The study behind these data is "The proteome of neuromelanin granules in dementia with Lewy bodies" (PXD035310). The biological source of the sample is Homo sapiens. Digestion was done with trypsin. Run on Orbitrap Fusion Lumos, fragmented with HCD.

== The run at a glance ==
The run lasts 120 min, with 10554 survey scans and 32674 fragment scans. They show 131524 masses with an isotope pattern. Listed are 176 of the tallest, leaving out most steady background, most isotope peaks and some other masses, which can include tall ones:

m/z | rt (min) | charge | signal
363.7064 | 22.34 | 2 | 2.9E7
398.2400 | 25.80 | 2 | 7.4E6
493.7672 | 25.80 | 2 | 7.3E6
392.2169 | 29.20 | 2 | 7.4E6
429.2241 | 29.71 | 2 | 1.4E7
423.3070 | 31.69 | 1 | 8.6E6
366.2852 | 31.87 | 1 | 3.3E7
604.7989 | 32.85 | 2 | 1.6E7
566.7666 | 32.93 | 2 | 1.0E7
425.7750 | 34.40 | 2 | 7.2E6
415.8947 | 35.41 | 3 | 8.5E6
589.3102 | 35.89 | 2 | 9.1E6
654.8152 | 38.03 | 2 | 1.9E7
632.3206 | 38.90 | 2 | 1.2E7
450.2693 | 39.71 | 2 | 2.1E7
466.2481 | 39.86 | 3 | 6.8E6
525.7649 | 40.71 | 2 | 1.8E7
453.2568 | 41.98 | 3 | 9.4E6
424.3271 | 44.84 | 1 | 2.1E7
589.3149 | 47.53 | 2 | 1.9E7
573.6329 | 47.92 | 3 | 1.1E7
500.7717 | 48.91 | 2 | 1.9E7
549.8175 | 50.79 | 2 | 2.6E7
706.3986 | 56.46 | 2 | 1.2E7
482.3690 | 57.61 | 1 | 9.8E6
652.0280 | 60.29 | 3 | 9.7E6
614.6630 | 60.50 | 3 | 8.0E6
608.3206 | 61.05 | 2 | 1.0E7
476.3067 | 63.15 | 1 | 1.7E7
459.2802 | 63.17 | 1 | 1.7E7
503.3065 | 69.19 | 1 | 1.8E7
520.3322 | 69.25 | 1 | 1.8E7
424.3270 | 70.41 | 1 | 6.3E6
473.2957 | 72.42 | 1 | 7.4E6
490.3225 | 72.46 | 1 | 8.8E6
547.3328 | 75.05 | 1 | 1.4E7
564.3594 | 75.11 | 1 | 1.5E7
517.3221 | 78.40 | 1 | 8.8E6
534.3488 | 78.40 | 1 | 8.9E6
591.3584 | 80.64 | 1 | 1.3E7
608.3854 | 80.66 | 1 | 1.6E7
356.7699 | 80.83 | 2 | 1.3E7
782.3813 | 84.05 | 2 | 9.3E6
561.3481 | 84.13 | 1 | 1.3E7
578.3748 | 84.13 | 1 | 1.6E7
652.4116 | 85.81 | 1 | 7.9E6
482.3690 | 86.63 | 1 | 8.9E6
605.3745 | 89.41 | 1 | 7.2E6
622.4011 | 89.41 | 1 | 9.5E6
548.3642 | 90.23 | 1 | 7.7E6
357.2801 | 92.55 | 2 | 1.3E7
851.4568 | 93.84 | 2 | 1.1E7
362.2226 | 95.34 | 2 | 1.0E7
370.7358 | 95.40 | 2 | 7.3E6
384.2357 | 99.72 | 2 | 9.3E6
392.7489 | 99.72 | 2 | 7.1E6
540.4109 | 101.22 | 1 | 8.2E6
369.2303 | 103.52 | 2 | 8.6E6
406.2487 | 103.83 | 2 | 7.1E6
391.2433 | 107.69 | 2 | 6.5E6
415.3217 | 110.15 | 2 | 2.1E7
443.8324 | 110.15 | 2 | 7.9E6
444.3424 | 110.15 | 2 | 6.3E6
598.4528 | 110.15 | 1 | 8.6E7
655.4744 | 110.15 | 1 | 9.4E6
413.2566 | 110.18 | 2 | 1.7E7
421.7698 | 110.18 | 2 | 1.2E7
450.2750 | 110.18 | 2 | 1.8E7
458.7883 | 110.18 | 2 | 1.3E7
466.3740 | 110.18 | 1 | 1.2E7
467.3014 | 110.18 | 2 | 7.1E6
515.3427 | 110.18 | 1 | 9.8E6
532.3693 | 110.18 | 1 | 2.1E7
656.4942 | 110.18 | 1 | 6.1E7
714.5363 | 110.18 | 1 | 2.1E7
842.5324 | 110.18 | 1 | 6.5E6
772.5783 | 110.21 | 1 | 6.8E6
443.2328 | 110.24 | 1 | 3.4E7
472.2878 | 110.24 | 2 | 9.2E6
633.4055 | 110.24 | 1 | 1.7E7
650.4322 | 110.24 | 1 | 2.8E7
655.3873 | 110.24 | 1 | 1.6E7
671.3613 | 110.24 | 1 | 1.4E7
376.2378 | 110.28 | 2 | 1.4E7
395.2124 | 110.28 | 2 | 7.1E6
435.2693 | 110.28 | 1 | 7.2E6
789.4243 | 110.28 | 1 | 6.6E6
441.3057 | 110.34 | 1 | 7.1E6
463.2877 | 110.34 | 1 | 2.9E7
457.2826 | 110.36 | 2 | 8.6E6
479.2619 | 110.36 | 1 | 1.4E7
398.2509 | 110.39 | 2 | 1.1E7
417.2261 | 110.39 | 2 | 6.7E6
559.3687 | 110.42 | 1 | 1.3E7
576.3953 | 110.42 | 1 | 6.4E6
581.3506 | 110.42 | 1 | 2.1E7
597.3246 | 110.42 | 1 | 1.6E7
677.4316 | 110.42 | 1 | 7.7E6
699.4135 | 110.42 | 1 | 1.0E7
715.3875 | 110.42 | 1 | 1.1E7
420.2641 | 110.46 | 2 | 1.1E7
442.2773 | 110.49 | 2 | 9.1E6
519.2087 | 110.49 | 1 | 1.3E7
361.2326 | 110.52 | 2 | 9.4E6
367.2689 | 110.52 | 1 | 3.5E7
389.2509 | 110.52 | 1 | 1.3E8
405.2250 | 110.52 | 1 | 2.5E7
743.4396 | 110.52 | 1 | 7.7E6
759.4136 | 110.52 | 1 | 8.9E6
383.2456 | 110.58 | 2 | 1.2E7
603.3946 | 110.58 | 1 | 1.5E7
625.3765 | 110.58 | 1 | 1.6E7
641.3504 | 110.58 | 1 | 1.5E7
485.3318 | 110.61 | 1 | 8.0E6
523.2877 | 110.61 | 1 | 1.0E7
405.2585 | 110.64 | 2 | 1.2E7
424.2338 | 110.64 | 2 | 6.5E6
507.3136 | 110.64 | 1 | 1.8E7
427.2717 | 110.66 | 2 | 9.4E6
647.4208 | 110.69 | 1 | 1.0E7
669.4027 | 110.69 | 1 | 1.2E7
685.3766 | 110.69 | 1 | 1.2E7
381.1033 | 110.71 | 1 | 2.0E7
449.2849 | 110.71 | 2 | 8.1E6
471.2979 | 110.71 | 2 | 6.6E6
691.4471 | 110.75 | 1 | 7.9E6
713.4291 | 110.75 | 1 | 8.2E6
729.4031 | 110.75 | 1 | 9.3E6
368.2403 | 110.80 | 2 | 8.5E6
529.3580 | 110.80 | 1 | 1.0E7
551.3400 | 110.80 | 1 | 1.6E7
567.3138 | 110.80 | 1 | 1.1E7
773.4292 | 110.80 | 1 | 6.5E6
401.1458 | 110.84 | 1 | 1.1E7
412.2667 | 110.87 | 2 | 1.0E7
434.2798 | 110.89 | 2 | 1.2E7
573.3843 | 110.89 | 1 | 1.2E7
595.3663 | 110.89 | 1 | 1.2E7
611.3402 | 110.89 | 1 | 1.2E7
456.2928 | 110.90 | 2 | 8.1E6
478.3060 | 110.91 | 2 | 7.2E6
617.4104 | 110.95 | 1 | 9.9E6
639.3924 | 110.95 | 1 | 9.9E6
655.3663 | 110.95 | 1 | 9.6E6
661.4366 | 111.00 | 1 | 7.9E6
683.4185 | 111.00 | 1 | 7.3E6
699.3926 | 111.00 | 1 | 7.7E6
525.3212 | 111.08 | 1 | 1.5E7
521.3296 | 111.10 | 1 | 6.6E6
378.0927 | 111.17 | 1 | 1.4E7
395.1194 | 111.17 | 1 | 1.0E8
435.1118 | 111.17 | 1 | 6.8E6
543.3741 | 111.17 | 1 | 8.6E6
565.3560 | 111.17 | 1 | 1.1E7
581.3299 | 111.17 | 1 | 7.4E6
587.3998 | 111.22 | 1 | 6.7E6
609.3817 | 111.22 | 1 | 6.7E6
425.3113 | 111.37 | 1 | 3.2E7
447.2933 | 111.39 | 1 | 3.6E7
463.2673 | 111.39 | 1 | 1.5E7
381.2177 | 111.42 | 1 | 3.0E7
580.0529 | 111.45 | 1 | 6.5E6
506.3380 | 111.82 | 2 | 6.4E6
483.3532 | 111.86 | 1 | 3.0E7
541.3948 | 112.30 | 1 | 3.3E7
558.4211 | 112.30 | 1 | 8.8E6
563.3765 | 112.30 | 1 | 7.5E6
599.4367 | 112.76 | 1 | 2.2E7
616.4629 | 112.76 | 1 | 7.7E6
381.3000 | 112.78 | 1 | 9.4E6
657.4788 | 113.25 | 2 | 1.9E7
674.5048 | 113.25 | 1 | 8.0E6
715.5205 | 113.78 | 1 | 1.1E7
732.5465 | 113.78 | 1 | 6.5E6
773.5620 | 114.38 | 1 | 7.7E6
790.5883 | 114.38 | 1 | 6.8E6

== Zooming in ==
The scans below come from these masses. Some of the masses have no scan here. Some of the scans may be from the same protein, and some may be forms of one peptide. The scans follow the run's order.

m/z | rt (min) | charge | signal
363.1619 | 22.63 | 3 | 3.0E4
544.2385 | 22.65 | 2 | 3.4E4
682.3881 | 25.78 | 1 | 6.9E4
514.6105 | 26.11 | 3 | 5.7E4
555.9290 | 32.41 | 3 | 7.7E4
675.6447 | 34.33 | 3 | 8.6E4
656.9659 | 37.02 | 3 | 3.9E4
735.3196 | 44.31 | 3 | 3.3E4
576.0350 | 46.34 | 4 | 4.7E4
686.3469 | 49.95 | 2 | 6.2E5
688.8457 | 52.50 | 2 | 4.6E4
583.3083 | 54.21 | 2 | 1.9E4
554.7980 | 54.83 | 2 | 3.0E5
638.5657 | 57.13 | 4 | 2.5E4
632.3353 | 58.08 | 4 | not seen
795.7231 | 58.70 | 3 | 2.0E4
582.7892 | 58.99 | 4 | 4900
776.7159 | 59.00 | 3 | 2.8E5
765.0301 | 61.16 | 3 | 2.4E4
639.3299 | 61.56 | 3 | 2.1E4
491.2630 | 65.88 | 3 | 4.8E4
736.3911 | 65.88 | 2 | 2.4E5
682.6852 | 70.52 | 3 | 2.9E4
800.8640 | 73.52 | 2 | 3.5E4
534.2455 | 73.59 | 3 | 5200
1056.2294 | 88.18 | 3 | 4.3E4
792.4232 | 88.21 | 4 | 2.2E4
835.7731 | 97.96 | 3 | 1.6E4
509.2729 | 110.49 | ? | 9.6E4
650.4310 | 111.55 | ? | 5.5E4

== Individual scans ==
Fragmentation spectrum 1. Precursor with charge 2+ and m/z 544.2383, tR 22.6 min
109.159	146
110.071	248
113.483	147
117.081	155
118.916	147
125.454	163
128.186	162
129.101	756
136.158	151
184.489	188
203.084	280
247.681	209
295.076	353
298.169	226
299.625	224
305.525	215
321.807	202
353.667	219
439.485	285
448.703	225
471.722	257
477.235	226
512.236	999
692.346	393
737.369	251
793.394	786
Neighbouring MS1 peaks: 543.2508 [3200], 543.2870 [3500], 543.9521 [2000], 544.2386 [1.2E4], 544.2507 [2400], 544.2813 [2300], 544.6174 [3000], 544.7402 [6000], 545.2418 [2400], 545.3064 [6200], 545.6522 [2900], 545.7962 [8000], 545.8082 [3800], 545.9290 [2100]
Peptide call: M[+15.9949]M[+15.9949]TGGFFHK 0.90
Annotation:
110.07 H immonium
129.10 y_1-H2O+
295.08 b_2+
512.24 parent-CH4SO++
692.35 y_6+
793.39 y_7+

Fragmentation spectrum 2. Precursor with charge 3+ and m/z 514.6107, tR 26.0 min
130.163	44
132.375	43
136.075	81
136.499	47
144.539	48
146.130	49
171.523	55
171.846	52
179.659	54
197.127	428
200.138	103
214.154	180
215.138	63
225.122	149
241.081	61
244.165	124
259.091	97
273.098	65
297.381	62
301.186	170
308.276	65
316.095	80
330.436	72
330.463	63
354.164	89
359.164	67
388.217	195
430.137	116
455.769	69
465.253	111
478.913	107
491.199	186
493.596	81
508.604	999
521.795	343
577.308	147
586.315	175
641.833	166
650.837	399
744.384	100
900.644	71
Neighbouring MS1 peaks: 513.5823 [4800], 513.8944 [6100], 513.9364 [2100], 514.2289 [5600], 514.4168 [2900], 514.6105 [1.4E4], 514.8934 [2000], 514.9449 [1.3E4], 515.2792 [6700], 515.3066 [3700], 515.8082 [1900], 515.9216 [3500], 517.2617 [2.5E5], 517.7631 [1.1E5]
Peptide call: QIEELKGQEVSPK[+57.0215] 0.60; alternatively QIEELK[+57.0215]GQEVSPK 0.05; alternatively none of these 0.35
Annotation (best match):
214.15 a_2+
225.12 b_2-NH3+
241.08 internal EE-H2O
259.09 internal EE
301.19 y_2+
354.16 b_3-NH3+
388.22 y_3+
465.25 y_8++
508.60 parent-H2O+++
521.80 y_9++
577.31 y_10-H2O++
586.32 y_10++
641.83 y_11-H2O++
650.84 y_11++
744.38 y_6+

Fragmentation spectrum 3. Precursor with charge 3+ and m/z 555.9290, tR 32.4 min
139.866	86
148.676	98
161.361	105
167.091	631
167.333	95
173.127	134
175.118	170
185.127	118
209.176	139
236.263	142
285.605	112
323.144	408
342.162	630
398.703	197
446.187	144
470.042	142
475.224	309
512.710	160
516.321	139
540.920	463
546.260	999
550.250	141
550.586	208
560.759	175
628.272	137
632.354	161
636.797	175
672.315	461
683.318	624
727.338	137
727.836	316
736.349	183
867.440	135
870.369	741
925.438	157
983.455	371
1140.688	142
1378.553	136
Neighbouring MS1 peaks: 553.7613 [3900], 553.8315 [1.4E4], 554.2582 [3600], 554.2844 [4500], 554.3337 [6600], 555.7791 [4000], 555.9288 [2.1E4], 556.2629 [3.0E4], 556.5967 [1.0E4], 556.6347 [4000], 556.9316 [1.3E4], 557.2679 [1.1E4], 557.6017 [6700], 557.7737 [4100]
Peptide call: H[+57.0215]QAFEAELHANADR 0.70; alternatively [+57.0215]-HQAFEAELHANADR 0.20
Annotation (best match):
167.09 a_1+
175.12 y_1+
323.14 b_2+
342.16 y_6++
398.70 y_7++
475.22 y_4+
546.26 y_5+
550.25 parent-NH3+++
550.59 parent-NH3+++ isotope
560.76 b_9++
636.80 y_11++
672.32 y_12++
683.32 y_6+
727.34 y_13-H2O++
727.84 y_13-NH3++
736.35 y_13++
870.37 b_7+
925.44 y_8+
983.46 b_8+

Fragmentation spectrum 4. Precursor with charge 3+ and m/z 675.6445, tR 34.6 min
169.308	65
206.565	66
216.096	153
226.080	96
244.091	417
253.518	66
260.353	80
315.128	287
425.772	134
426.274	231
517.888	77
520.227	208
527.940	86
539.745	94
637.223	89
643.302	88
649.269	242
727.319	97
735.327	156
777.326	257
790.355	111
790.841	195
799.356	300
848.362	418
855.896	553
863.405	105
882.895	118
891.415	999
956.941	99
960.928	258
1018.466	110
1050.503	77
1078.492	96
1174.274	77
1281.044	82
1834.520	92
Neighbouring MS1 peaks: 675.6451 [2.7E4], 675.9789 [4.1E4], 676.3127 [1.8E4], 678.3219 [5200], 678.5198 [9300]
Peptide call: NEAIQAAH[+57.0215]DAVAQEGQC[+57.0215]R 0.55; alternatively NEAIQAAHD[+57.0215]AVAQEGQC[+57.0215]R 0.15; alternatively none of these 0.30
Annotation (best match):
216.10 a_2+
226.08 b_2-H2O+
244.09 b_2+
315.13 b_3+
520.23 y_4+
539.75 b_10++
649.27 y_5+
735.33 y_13++
777.33 y_6+
790.36 y_14-H2O++
790.84 y_14-NH3++
799.36 y_14++
848.36 y_7+
855.90 y_15++
882.90 y_16-NH3++
891.42 y_16++
1018.47 y_9+
1078.49 b_10+

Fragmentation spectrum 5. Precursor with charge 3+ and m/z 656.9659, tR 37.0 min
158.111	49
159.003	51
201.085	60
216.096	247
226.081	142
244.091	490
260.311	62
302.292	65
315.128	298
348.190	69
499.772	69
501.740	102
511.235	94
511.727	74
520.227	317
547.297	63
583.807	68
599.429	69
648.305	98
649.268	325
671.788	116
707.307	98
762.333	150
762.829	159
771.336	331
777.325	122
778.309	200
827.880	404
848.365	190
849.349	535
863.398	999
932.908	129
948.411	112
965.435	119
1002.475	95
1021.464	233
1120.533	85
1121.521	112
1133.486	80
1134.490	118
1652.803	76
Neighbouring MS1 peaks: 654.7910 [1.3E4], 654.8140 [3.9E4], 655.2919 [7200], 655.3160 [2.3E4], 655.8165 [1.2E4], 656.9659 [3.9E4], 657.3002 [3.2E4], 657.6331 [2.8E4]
Peptide call: NEAIQAAHDAVAQ[+0.9840]EGQC[+57.0215]R 0.95
Annotation:
201.09 internal EA
216.10 a_2+
226.08 b_2-H2O+
244.09 b_2+
315.13 b_3+
511.24 b_10++
520.23 y_4+
649.27 y_5+
671.79 y_12++
707.31 y_13++
762.33 y_14-H2O++
762.83 y_14-NH3++
771.34 y_14++
778.31 y_6+
827.88 y_15++
849.35 y_7+
863.40 y_16++
948.41 y_8+
1021.46 b_10+
1120.53 b_11+

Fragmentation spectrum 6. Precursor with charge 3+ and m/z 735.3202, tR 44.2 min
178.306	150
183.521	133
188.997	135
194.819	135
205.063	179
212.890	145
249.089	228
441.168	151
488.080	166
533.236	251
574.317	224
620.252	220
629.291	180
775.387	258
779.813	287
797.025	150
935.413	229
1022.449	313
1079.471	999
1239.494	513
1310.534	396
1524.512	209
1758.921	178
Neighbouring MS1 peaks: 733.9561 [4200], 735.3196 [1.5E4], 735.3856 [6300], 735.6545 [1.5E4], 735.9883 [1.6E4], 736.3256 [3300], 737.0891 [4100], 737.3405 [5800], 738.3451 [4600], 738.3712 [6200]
Peptide call: GM[+15.9949]SQLITM[+15.9949]AC[+57.0215]GSC[+57.0215]SNENALK 0.99
Annotation:
205.06 b_2+
249.09 internal TM[+15.9949]
533.24 b_5+
574.32 y_5+
620.25 y_11++
629.29 b_6-NH3+
775.39 y_7+
779.81 y_14++
935.41 y_8+
1022.45 y_9+
1079.47 y_10+
1239.49 y_11+
1310.53 y_12+

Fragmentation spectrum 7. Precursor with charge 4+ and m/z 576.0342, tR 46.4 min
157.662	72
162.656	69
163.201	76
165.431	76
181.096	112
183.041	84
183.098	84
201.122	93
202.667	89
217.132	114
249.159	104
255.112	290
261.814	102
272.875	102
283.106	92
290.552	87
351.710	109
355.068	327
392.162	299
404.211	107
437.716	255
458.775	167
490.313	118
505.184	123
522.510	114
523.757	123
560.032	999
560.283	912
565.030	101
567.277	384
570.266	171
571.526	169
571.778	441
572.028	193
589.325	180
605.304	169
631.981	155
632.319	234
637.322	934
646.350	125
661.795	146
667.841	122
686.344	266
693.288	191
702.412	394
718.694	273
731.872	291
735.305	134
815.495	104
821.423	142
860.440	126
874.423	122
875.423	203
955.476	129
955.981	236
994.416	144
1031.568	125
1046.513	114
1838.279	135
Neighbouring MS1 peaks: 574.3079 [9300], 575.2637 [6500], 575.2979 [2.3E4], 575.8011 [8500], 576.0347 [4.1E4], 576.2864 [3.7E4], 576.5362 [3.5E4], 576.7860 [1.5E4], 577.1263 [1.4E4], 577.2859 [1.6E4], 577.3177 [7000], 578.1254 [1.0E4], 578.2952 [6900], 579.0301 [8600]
Peptide call: M[+15.9949]PFPVNHGASSEDTLLK[+57.0215]DAAK 0.70; alternatively none of these 0.30
Annotation:
181.10 b_2-CH4SO+
201.12 y_2-NH3+
351.71 y_6++
392.16 b_3+
404.21 y_4+
458.78 y_8++
560.03 parent-CH4SO++++
560.28 parent-CH4SO++++ isotope
570.27 b_5-H2O+
571.53 parent-H2O++++
571.78 parent-NH3++++
572.03 parent-NH3++++ isotope
589.33 y_5+
637.32 y_18+++
667.84 y_12++
686.34 y_19+++
693.29 b_13++
702.41 y_6+
718.69 y_20+++
731.87 y_14++
735.31 b_14-NH3++
815.50 y_7+
955.48 y_18++
955.98 y_18++ isotope
1031.57 y_9+

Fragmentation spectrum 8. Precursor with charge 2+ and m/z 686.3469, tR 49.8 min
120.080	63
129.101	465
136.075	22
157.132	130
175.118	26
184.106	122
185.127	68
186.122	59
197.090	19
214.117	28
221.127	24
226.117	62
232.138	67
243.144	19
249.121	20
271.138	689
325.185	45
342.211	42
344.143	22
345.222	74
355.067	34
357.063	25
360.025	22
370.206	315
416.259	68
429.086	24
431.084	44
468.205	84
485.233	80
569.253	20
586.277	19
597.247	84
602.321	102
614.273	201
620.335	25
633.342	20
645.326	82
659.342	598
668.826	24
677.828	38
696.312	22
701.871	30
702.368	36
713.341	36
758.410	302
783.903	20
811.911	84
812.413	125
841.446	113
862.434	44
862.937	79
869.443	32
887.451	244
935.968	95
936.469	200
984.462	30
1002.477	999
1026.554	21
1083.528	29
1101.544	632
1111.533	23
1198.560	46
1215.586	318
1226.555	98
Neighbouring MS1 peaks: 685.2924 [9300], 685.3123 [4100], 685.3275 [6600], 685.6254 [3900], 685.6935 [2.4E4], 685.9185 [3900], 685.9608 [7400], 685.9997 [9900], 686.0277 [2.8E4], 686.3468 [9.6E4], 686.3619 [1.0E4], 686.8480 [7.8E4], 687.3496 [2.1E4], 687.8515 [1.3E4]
Peptide call: DPSAVSGVPGKDSR 0.60; alternatively none of these 0.40
Annotation:
175.12 y_1+
586.28 a_7+
614.27 b_7+
659.34 y_6+
677.83 parent-NH3++
713.34 b_8+
758.41 y_7+

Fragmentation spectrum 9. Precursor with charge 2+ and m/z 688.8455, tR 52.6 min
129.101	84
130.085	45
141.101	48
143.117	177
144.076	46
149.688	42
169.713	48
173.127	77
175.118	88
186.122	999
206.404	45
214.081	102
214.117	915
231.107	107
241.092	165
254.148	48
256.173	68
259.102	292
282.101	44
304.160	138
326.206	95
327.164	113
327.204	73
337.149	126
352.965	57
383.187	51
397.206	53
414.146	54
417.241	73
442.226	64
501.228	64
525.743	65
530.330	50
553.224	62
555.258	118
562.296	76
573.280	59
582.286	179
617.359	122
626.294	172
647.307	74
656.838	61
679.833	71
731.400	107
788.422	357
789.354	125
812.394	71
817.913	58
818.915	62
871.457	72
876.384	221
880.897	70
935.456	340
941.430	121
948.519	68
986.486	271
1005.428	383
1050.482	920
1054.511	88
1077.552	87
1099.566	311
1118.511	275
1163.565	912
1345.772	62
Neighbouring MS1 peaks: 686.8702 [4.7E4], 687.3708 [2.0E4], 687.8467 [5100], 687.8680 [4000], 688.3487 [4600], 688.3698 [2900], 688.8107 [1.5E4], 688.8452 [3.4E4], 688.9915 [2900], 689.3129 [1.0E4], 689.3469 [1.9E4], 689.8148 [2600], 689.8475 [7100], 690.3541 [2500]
Peptide call: [+57.0215]-GVIDM[+15.9949]GNSLIER 0.65; alternatively none of these 0.35
Annotation:
175.12 y_1+
186.12 a_2+
214.12 b_2+
241.09 internal GNS-H2O
259.10 internal GNS
304.16 y_2+
327.20 b_3+
417.24 y_3+
442.23 b_4+
525.74 y_9++
530.33 y_4+
573.28 y_10-H2O++
582.29 y_10++
617.36 y_5+
656.84 parent-CH4SO++
679.83 parent-H2O++
731.40 y_6+
788.42 y_7+
871.46 y_8-CH4SO+
935.46 y_8+
986.49 y_9-CH4SO+
1050.48 y_9+
1099.57 y_10-CH4SO+
1163.57 y_10+

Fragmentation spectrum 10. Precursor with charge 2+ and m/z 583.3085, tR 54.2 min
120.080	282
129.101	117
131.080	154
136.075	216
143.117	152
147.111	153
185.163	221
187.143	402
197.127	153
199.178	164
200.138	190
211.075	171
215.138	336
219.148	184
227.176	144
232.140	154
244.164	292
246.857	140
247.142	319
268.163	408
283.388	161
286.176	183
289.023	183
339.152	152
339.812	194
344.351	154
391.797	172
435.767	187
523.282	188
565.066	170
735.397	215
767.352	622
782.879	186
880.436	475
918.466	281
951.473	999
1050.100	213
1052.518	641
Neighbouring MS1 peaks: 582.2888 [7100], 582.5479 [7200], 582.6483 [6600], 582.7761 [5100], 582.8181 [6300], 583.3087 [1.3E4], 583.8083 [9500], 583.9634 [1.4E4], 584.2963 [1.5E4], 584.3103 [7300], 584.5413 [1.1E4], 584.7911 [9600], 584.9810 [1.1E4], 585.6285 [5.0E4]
Peptide call: ITALD[+57.0215]EFATK 0.30; alternatively ITALDE[+57.0215]FATK 0.20; alternatively none of these 0.50
Annotation (best match):
120.08 F immonium
129.10 y_1-H2O+
147.11 y_1+
187.14 a_2+
197.13 b_2-H2O+
215.14 b_2+
268.16 b_3-H2O+
286.18 b_3+
767.35 y_6+
880.44 y_7+
951.47 y_8+
1052.52 y_9+

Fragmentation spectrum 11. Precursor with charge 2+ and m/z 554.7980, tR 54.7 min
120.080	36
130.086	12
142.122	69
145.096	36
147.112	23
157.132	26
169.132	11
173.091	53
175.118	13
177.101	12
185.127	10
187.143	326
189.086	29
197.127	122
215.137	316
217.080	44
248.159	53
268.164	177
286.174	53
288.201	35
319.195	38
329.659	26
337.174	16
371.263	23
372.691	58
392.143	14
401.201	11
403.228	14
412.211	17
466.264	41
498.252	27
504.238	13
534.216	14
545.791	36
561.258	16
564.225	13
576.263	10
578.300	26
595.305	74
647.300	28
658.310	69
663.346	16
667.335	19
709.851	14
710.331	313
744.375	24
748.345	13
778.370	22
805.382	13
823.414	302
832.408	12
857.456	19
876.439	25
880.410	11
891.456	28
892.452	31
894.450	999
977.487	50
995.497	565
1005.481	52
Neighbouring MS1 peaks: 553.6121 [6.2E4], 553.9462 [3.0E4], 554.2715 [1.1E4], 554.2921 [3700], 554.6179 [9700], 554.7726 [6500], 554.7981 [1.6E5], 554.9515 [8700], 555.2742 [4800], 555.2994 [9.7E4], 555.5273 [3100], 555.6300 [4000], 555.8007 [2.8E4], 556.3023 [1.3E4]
Peptide call: ITALDEFATK 0.99
Annotation:
120.08 F immonium
130.09 y_1-NH3+
145.10 internal TA-CO
147.11 y_1+
157.13 internal AL-CO
173.09 internal TA
185.13 internal AL
187.14 a_2+
197.13 b_2-H2O+
215.14 b_2+
248.16 y_2+
268.16 b_3-H2O+
286.17 b_3+
319.20 y_3+
392.14 internal DEF
401.20 internal TALD
412.21 y_7++
466.26 y_4+
498.25 y_9++
545.79 parent-H2O++
595.31 y_5+
710.33 y_6+
823.41 y_7+
876.44 y_8-H2O+
894.45 y_8+
977.49 y_9-H2O+
995.50 y_9+
Another precursor seems to contribute: SELDM[+15.9949]LDIR, charge 2, m/z 554.27; its peaks: y_1+ 175.12, b_2+ 217.08, y_2+ 288.20, y_3+ 403.23, y_5+ 663.35, y_6+ 778.37, y_7+ 891.46

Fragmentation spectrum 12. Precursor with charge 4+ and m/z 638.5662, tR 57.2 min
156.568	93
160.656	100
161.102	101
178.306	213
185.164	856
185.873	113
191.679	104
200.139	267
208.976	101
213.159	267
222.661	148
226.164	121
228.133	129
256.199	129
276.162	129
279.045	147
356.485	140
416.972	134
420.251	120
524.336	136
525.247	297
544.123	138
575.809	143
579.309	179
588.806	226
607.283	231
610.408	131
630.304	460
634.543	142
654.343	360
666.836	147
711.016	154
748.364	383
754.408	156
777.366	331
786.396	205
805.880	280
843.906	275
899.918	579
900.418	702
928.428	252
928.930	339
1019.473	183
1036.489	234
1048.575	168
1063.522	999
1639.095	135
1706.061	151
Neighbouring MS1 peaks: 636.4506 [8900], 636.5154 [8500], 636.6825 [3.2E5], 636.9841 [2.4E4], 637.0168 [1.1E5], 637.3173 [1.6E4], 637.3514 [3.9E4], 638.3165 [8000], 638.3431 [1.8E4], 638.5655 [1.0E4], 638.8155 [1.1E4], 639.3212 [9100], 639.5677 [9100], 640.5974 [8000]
Peptide call: EKEPIVGSTDYGK[+57.0215]DEDSAEALLK 0.05; alternatively EKEPIVGSTDYGKDED[+57.0215]SAEALLK 0.05; alternatively EKEPIVGSTDYGKDEDSAE[+57.0215]ALLK 0.05; alternatively EKEPIVGSTDYGKD[+57.0215]EDSAEALLK 0.05; alternatively none of these 0.80
Annotation (best match):
222.66 y_4++
579.31 b_5-H2O+
666.84 y_12++
748.36 y_13++
805.88 y_14++
899.92 y_16++
900.42 y_16++ isotope
928.43 y_17++
928.93 y_17++ isotope

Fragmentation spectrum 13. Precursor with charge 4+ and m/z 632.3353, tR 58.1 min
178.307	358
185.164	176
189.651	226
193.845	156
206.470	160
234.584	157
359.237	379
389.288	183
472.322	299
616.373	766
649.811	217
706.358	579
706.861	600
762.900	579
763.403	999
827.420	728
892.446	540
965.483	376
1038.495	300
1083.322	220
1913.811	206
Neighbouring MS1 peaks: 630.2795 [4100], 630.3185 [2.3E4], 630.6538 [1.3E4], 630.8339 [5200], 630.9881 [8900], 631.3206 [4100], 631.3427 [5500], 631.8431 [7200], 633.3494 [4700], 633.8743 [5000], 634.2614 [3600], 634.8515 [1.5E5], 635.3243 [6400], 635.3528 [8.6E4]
Peptide call: KLDPAQSASREN[+0.9840]LLEEQGSIALR 0.60; alternatively KLDPAQ[+0.9840]SASRENLLEEQGSIALR 0.25; alternatively none of these 0.15
Annotation (best match):
359.24 y_3+
472.32 y_4+
616.37 y_6+
649.81 b_12++
706.36 b_13++
706.86 b_13++ isotope
762.90 b_14++
763.40 b_14++ isotope
827.42 b_15++

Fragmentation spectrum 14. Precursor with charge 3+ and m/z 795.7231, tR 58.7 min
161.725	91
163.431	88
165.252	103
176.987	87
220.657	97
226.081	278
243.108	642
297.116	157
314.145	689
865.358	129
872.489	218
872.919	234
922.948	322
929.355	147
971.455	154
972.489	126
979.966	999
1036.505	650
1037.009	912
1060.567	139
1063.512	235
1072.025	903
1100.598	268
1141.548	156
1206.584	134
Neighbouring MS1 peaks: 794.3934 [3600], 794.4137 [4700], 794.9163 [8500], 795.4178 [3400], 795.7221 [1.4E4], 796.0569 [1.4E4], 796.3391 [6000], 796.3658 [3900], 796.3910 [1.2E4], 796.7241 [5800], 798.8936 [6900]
Peptide call: NQALNTDNYGH[+57.0215]DLASVQALQR 0.30; alternatively NQALNTD[+57.0215]NYGHDLASVQALQR 0.10; alternatively none of these 0.60
Annotation (best match):
226.08 b_2-NH3+
243.11 b_2+
297.12 b_3-NH3+
314.15 b_3+
872.49 y_8+
922.95 y_16++
971.46 y_17-NH3++
979.97 y_17++
1036.51 y_18++
1037.01 y_18++ isotope
1063.51 y_19-NH3++
1072.03 y_19++
1100.60 y_10+

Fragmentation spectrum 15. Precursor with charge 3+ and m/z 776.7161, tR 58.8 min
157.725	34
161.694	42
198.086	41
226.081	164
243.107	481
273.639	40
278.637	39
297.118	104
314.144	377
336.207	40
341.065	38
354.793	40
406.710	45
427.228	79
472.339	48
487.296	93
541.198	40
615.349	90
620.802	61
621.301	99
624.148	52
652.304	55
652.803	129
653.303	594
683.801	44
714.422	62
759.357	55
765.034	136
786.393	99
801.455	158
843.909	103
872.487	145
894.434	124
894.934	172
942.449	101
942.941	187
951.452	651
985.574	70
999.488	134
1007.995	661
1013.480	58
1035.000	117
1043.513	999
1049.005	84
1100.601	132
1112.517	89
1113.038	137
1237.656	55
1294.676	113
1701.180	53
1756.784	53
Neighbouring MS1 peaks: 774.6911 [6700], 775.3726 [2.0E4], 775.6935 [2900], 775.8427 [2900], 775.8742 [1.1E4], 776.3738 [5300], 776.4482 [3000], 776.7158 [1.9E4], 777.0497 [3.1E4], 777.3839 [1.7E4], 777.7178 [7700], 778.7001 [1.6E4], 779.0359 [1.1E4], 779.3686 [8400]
Peptide call: NQALNTDNYGHDLASVQALQR 0.99
Annotation:
226.08 b_2-NH3+
243.11 b_2+
297.12 b_3-NH3+
314.14 b_3+
427.23 b_4+
487.30 y_4+
615.35 y_5+
714.42 y_6+
786.39 y_14++
801.46 y_7+
843.91 y_15++
872.49 y_8+
894.43 y_16++
894.93 y_16++ isotope
942.45 y_17-H2O++
942.94 y_17-NH3++
951.45 y_17++
985.57 y_9+
999.49 y_18-NH3++
1008.00 y_18++
1013.48 b_19++
1035.00 y_19-NH3++
1043.51 y_19++
1100.60 y_10+
1237.66 y_11+
1294.68 y_12+

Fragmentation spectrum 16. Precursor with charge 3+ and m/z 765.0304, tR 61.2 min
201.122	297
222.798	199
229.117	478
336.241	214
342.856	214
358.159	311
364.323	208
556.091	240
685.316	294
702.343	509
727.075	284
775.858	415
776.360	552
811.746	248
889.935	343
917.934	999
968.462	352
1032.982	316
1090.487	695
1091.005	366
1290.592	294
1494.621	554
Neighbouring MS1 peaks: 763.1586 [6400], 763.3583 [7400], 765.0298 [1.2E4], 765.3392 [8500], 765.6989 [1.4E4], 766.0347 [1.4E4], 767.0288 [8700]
Peptide call: LDETGNLM[+15.9949]ISEGH[+57.0215]FASETIR 0.25; alternatively LDETGNLM[+15.9949]ISEGHFASE[+57.0215]TIR 0.05; alternatively LDETGNLM[+15.9949]ISE[+57.0215]GHFASETIR 0.05; alternatively none of these 0.65
Annotation (best match):
201.12 a_2+
229.12 b_2+
358.16 b_3+
702.34 y_12++
775.86 y_13++
776.36 y_13++ isotope
917.93 y_16++
968.46 y_17++
1032.98 y_18++
1090.49 b_10+
1290.59 y_11+

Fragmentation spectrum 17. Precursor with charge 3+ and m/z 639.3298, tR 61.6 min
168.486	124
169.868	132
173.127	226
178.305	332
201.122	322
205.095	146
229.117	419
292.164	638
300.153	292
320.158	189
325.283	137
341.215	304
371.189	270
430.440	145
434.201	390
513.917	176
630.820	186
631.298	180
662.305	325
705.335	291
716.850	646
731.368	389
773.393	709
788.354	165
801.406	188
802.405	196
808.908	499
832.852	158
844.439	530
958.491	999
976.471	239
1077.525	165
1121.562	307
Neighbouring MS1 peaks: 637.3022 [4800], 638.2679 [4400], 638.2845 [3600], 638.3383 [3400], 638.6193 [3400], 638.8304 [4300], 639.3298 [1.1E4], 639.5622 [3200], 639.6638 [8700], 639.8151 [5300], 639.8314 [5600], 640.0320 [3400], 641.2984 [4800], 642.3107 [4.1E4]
Peptide call: DLAALGDK[+57.0215]VNSLGETAER 0.30; alternatively DLAALGD[+57.0215]KVNSLGETAER 0.10; alternatively none of these 0.60
Annotation (best match):
201.12 a_2+
229.12 b_2+
300.15 b_3+
371.19 b_4+
630.82 y_11++
662.31 y_6+
716.85 y_13++
773.39 y_14++
808.91 y_15++
976.47 y_9+

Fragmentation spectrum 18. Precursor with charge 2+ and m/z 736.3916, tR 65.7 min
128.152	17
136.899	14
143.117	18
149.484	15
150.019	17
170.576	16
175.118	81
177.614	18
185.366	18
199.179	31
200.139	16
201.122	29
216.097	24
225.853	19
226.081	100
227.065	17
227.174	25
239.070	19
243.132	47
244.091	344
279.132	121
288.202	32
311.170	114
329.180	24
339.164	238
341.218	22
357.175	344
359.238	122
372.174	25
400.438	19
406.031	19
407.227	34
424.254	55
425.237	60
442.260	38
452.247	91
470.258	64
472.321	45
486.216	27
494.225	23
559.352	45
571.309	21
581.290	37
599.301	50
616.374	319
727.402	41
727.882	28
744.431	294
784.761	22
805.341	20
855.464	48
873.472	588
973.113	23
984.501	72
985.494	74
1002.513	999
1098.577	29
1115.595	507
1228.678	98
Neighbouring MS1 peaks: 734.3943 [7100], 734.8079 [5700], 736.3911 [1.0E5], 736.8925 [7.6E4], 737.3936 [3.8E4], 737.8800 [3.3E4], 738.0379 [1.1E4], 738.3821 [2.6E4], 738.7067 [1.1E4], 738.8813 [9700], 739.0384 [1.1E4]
Peptide call: ENLLEEQGSIALR 0.99
Annotation:
175.12 y_1+
199.18 internal LL-CO
201.12 internal SI
216.10 a_2+
226.08 b_2-H2O+
227.07 b_2-NH3+
227.17 internal LL
243.13 internal LE
244.09 b_2+
288.20 y_2+
329.18 a_3+
339.16 b_3-H2O+
341.22 internal NLL
357.18 b_3+
359.24 y_3+
372.17 internal LEE
442.26 a_4+
452.25 b_4-H2O+
470.26 b_4+
472.32 y_4+
559.35 y_5+
571.31 a_5+
581.29 b_5-H2O+
599.30 b_5+
616.37 y_6+
727.40 y_7-NH3+
744.43 y_7+
855.46 y_8-H2O+
873.47 y_8+
984.50 y_9-H2O+
985.49 y_9-NH3+
1002.51 y_9+
1098.58 y_10-NH3+
1115.60 y_10+
1228.68 y_11+

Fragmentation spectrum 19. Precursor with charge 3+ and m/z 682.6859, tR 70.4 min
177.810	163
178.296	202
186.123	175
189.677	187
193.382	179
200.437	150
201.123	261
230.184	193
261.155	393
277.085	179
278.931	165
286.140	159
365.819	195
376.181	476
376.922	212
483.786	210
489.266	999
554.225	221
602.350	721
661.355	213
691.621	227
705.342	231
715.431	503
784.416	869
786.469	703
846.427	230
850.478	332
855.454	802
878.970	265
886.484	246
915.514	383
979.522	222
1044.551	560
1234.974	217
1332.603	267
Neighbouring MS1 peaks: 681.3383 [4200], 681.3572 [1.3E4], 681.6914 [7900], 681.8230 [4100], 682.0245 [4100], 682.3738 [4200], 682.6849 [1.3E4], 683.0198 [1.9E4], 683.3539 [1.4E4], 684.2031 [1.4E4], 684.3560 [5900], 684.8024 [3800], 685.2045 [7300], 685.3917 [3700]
Peptide call: [+57.0215]-KIEDLGAAM[+15.9949]EEALILDNK 0.75; alternatively K[+57.0215]IEDLGAAM[+15.9949]EEALILDNK 0.10
Annotation (best match):
186.12 b_1+
261.16 y_2+
277.09 internal M[+15.9949]E
286.14 internal DLG
376.18 y_3+
489.27 y_4+
602.35 y_5+
661.36 parent-CH4SO+++
715.43 y_6+
784.42 b_7+
786.47 y_7+
855.45 b_8+
915.51 y_8+
1044.55 y_9+

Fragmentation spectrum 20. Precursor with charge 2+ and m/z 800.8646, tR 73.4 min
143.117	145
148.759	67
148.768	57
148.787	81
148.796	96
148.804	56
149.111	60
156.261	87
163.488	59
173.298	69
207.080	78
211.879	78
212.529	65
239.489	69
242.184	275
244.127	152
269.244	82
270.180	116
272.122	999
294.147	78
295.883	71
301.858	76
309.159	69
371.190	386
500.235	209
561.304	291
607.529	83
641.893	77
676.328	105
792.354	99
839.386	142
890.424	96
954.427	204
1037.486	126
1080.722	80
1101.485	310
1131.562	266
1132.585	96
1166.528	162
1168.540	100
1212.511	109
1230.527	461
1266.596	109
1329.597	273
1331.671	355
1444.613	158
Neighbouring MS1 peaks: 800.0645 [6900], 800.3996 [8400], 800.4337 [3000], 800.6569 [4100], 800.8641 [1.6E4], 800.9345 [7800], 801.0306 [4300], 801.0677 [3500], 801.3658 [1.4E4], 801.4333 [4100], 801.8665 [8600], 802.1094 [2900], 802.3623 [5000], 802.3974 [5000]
Peptide call: [+57.0215]-VDVEFDYDGPLM[+15.9949]K 0.90
Annotation:
244.13 a_2+
272.12 b_2+
294.15 y_2+
371.19 b_3+
500.24 b_4+
561.30 y_5+
676.33 y_6+
839.39 y_7+
890.42 y_8-CH4SO+
954.43 y_8+
1037.49 y_9-CH4SO+
1101.49 y_9+
1166.53 y_10-CH4SO+
1212.51 y_10-H2O+
1230.53 y_10+
1329.60 y_11+
1444.61 y_12+

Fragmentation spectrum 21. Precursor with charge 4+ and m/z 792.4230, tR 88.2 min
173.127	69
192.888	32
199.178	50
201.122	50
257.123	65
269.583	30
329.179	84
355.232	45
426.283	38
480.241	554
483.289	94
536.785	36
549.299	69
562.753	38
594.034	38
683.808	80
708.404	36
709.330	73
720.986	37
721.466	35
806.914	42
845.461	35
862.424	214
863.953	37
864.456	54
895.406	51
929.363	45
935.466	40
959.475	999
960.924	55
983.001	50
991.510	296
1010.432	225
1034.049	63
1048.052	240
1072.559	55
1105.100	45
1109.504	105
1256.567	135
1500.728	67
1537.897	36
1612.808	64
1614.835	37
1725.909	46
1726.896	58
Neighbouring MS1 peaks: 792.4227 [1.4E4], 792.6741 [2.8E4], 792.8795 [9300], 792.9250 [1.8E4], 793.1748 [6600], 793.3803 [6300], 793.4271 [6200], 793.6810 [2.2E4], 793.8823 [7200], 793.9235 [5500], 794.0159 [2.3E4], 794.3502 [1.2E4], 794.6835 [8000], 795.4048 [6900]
Peptide call: LIQQPQNASM[+15.9949]FVNRPALGILPPENFVEK 0.90
Annotation:
199.18 a_2+
257.12 internal QQ
355.23 b_3+
480.24 y_8++
483.29 b_4+
536.79 y_9++
708.40 b_6+
862.42 y_7+
959.48 y_8+
983.00 b_18-NH3++
991.51 b_18++
1048.05 b_19++
1072.56 y_9+
Another precursor seems to contribute: SIQFVDWC[+57.0215]PTGFK, charge 2, m/z 792.88; its peaks: b_2+ 201.12, b_3+ 329.18, y_5+ 549.30, y_6+ 709.33, y_7+ 895.41, y_8+ 1010.43, y_9+ 1109.50, y_10+ 1256.57

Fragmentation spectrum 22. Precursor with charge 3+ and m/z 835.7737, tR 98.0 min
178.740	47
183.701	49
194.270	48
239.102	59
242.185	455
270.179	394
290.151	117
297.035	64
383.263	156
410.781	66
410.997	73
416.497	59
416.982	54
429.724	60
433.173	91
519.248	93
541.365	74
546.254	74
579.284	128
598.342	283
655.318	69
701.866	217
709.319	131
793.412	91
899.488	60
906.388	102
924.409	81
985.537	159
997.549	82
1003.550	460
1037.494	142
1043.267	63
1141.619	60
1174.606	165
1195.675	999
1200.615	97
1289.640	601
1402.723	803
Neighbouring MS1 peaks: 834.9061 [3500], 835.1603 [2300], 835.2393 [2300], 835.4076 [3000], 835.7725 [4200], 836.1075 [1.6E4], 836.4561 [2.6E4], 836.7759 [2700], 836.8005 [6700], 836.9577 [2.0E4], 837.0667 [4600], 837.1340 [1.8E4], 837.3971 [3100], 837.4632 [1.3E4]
Peptide call: [+57.0215]-M[+15.9949]LDLYSQISSVPIGYSHPALLK 0.35; alternatively none of these 0.65
Annotation:
242.19 y_2-H2O+
290.15 a_2+
433.17 b_3+
541.37 y_5+
546.25 b_4+
598.34 y_11++
655.32 internal PIGYSH
709.32 b_5+
906.39 b_7-H2O+
924.41 b_7+
985.54 y_9+
1037.49 b_8+
1195.68 y_11+

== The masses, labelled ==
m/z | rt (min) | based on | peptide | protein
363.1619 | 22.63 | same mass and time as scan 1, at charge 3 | M[+15.9949]M[+15.9949]TGGFFHK | ABAT
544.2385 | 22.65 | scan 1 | M[+15.9949]M[+15.9949]TGGFFHK | ABAT
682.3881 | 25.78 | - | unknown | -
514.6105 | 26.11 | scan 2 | QIEELKGQEVSPK[+57.0215] (uncertain) | UCHL1, if the peptide is right
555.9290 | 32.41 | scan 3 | H[+57.0215]QAFEAELHANADR (site uncertain) | SPTAN1
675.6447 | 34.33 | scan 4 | NEAIQAAH[+57.0215]DAVAQEGQC[+57.0215]R (uncertain) | UCHL1, if the peptide is right
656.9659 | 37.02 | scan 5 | NEAIQAAHDAVAQ[+0.9840]EGQC[+57.0215]R | UCHL1
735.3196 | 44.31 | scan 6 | GM[+15.9949]SQLITM[+15.9949]AC[+57.0215]GSC[+57.0215]SNENALK | ABAT
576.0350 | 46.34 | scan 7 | M[+15.9949]PFPVNHGASSEDTLLK[+57.0215]DAAK (uncertain) | UCHL1, if the peptide is right
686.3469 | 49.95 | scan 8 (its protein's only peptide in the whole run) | DPSAVSGVPGKDSR (uncertain) | RAPGEF1, if the peptide is right (rests on one peptide)
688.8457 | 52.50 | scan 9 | [+57.0215]-GVIDM[+15.9949]GNSLIER (uncertain) | SPTAN1, if the peptide is right
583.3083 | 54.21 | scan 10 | ITALD[+57.0215]EFATK (only a guess) | SPTAN1, if the peptide is right
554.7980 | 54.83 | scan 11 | ITALDEFATK | SPTAN1
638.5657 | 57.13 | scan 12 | EKEPIVGSTDYGK[+57.0215]DEDSAEALLK (only a guess) | SPTAN1, if the peptide is right
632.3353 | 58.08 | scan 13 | KLDPAQSASREN[+0.9840]LLEEQGSIALR (site uncertain) | SPTAN1
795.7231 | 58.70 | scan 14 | NQALNTDNYGH[+57.0215]DLASVQALQR (only a guess) | SPTAN1, if the peptide is right
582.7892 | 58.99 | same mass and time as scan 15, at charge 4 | NQALNTDNYGHDLASVQALQR | SPTAN1
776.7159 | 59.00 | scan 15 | NQALNTDNYGHDLASVQALQR | SPTAN1
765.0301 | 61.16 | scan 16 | LDETGNLM[+15.9949]ISEGH[+57.0215]FASETIR (only a guess) | SPTAN1, if the peptide is right
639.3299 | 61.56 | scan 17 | DLAALGDK[+57.0215]VNSLGETAER (only a guess) | SPTAN1, if the peptide is right
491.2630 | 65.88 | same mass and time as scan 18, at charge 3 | ENLLEEQGSIALR | SPTAN1
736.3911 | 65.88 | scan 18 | ENLLEEQGSIALR | SPTAN1
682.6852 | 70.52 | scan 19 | [+57.0215]-KIEDLGAAM[+15.9949]EEALILDNK (site uncertain) | SPTAN1
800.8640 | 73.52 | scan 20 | [+57.0215]-VDVEFDYDGPLM[+15.9949]K | ABAT
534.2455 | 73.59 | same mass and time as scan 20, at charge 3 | [+57.0215]-VDVEFDYDGPLM[+15.9949]K | ABAT
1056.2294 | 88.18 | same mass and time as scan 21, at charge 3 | LIQQPQNASM[+15.9949]FVNRPALGILPPENFVEK | ABAT
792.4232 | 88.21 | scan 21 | LIQQPQNASM[+15.9949]FVNRPALGILPPENFVEK | ABAT
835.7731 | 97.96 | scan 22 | [+57.0215]-M[+15.9949]LDLYSQISSVPIGYSHPALLK (only a guess) | ABAT, if the peptide is right
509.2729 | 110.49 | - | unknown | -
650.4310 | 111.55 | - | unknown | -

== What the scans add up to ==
- Scans 1, 6, 20 and 21: 4 peptides of 4-aminobutyrate aminotransferase, mitochondrial (ABAT, P80404). These scans cover residues 35-47, 115-142, 154-173 and 359-367 of its 500 residues. Scan 22 may belong here too.
- Scans 3, 11, 13, 15, 18 and 19: 6 peptides of Spectrin alpha chain, non-erythrocytic 1 (SPTAN1, Q13813). These scans cover residues 523-532, 1023-1045, 1253-1273, 1592-1605 and 2264-2281 of its 2472 residues. Scans 9, 10, 12, 14, 16 and 17 may belong here too.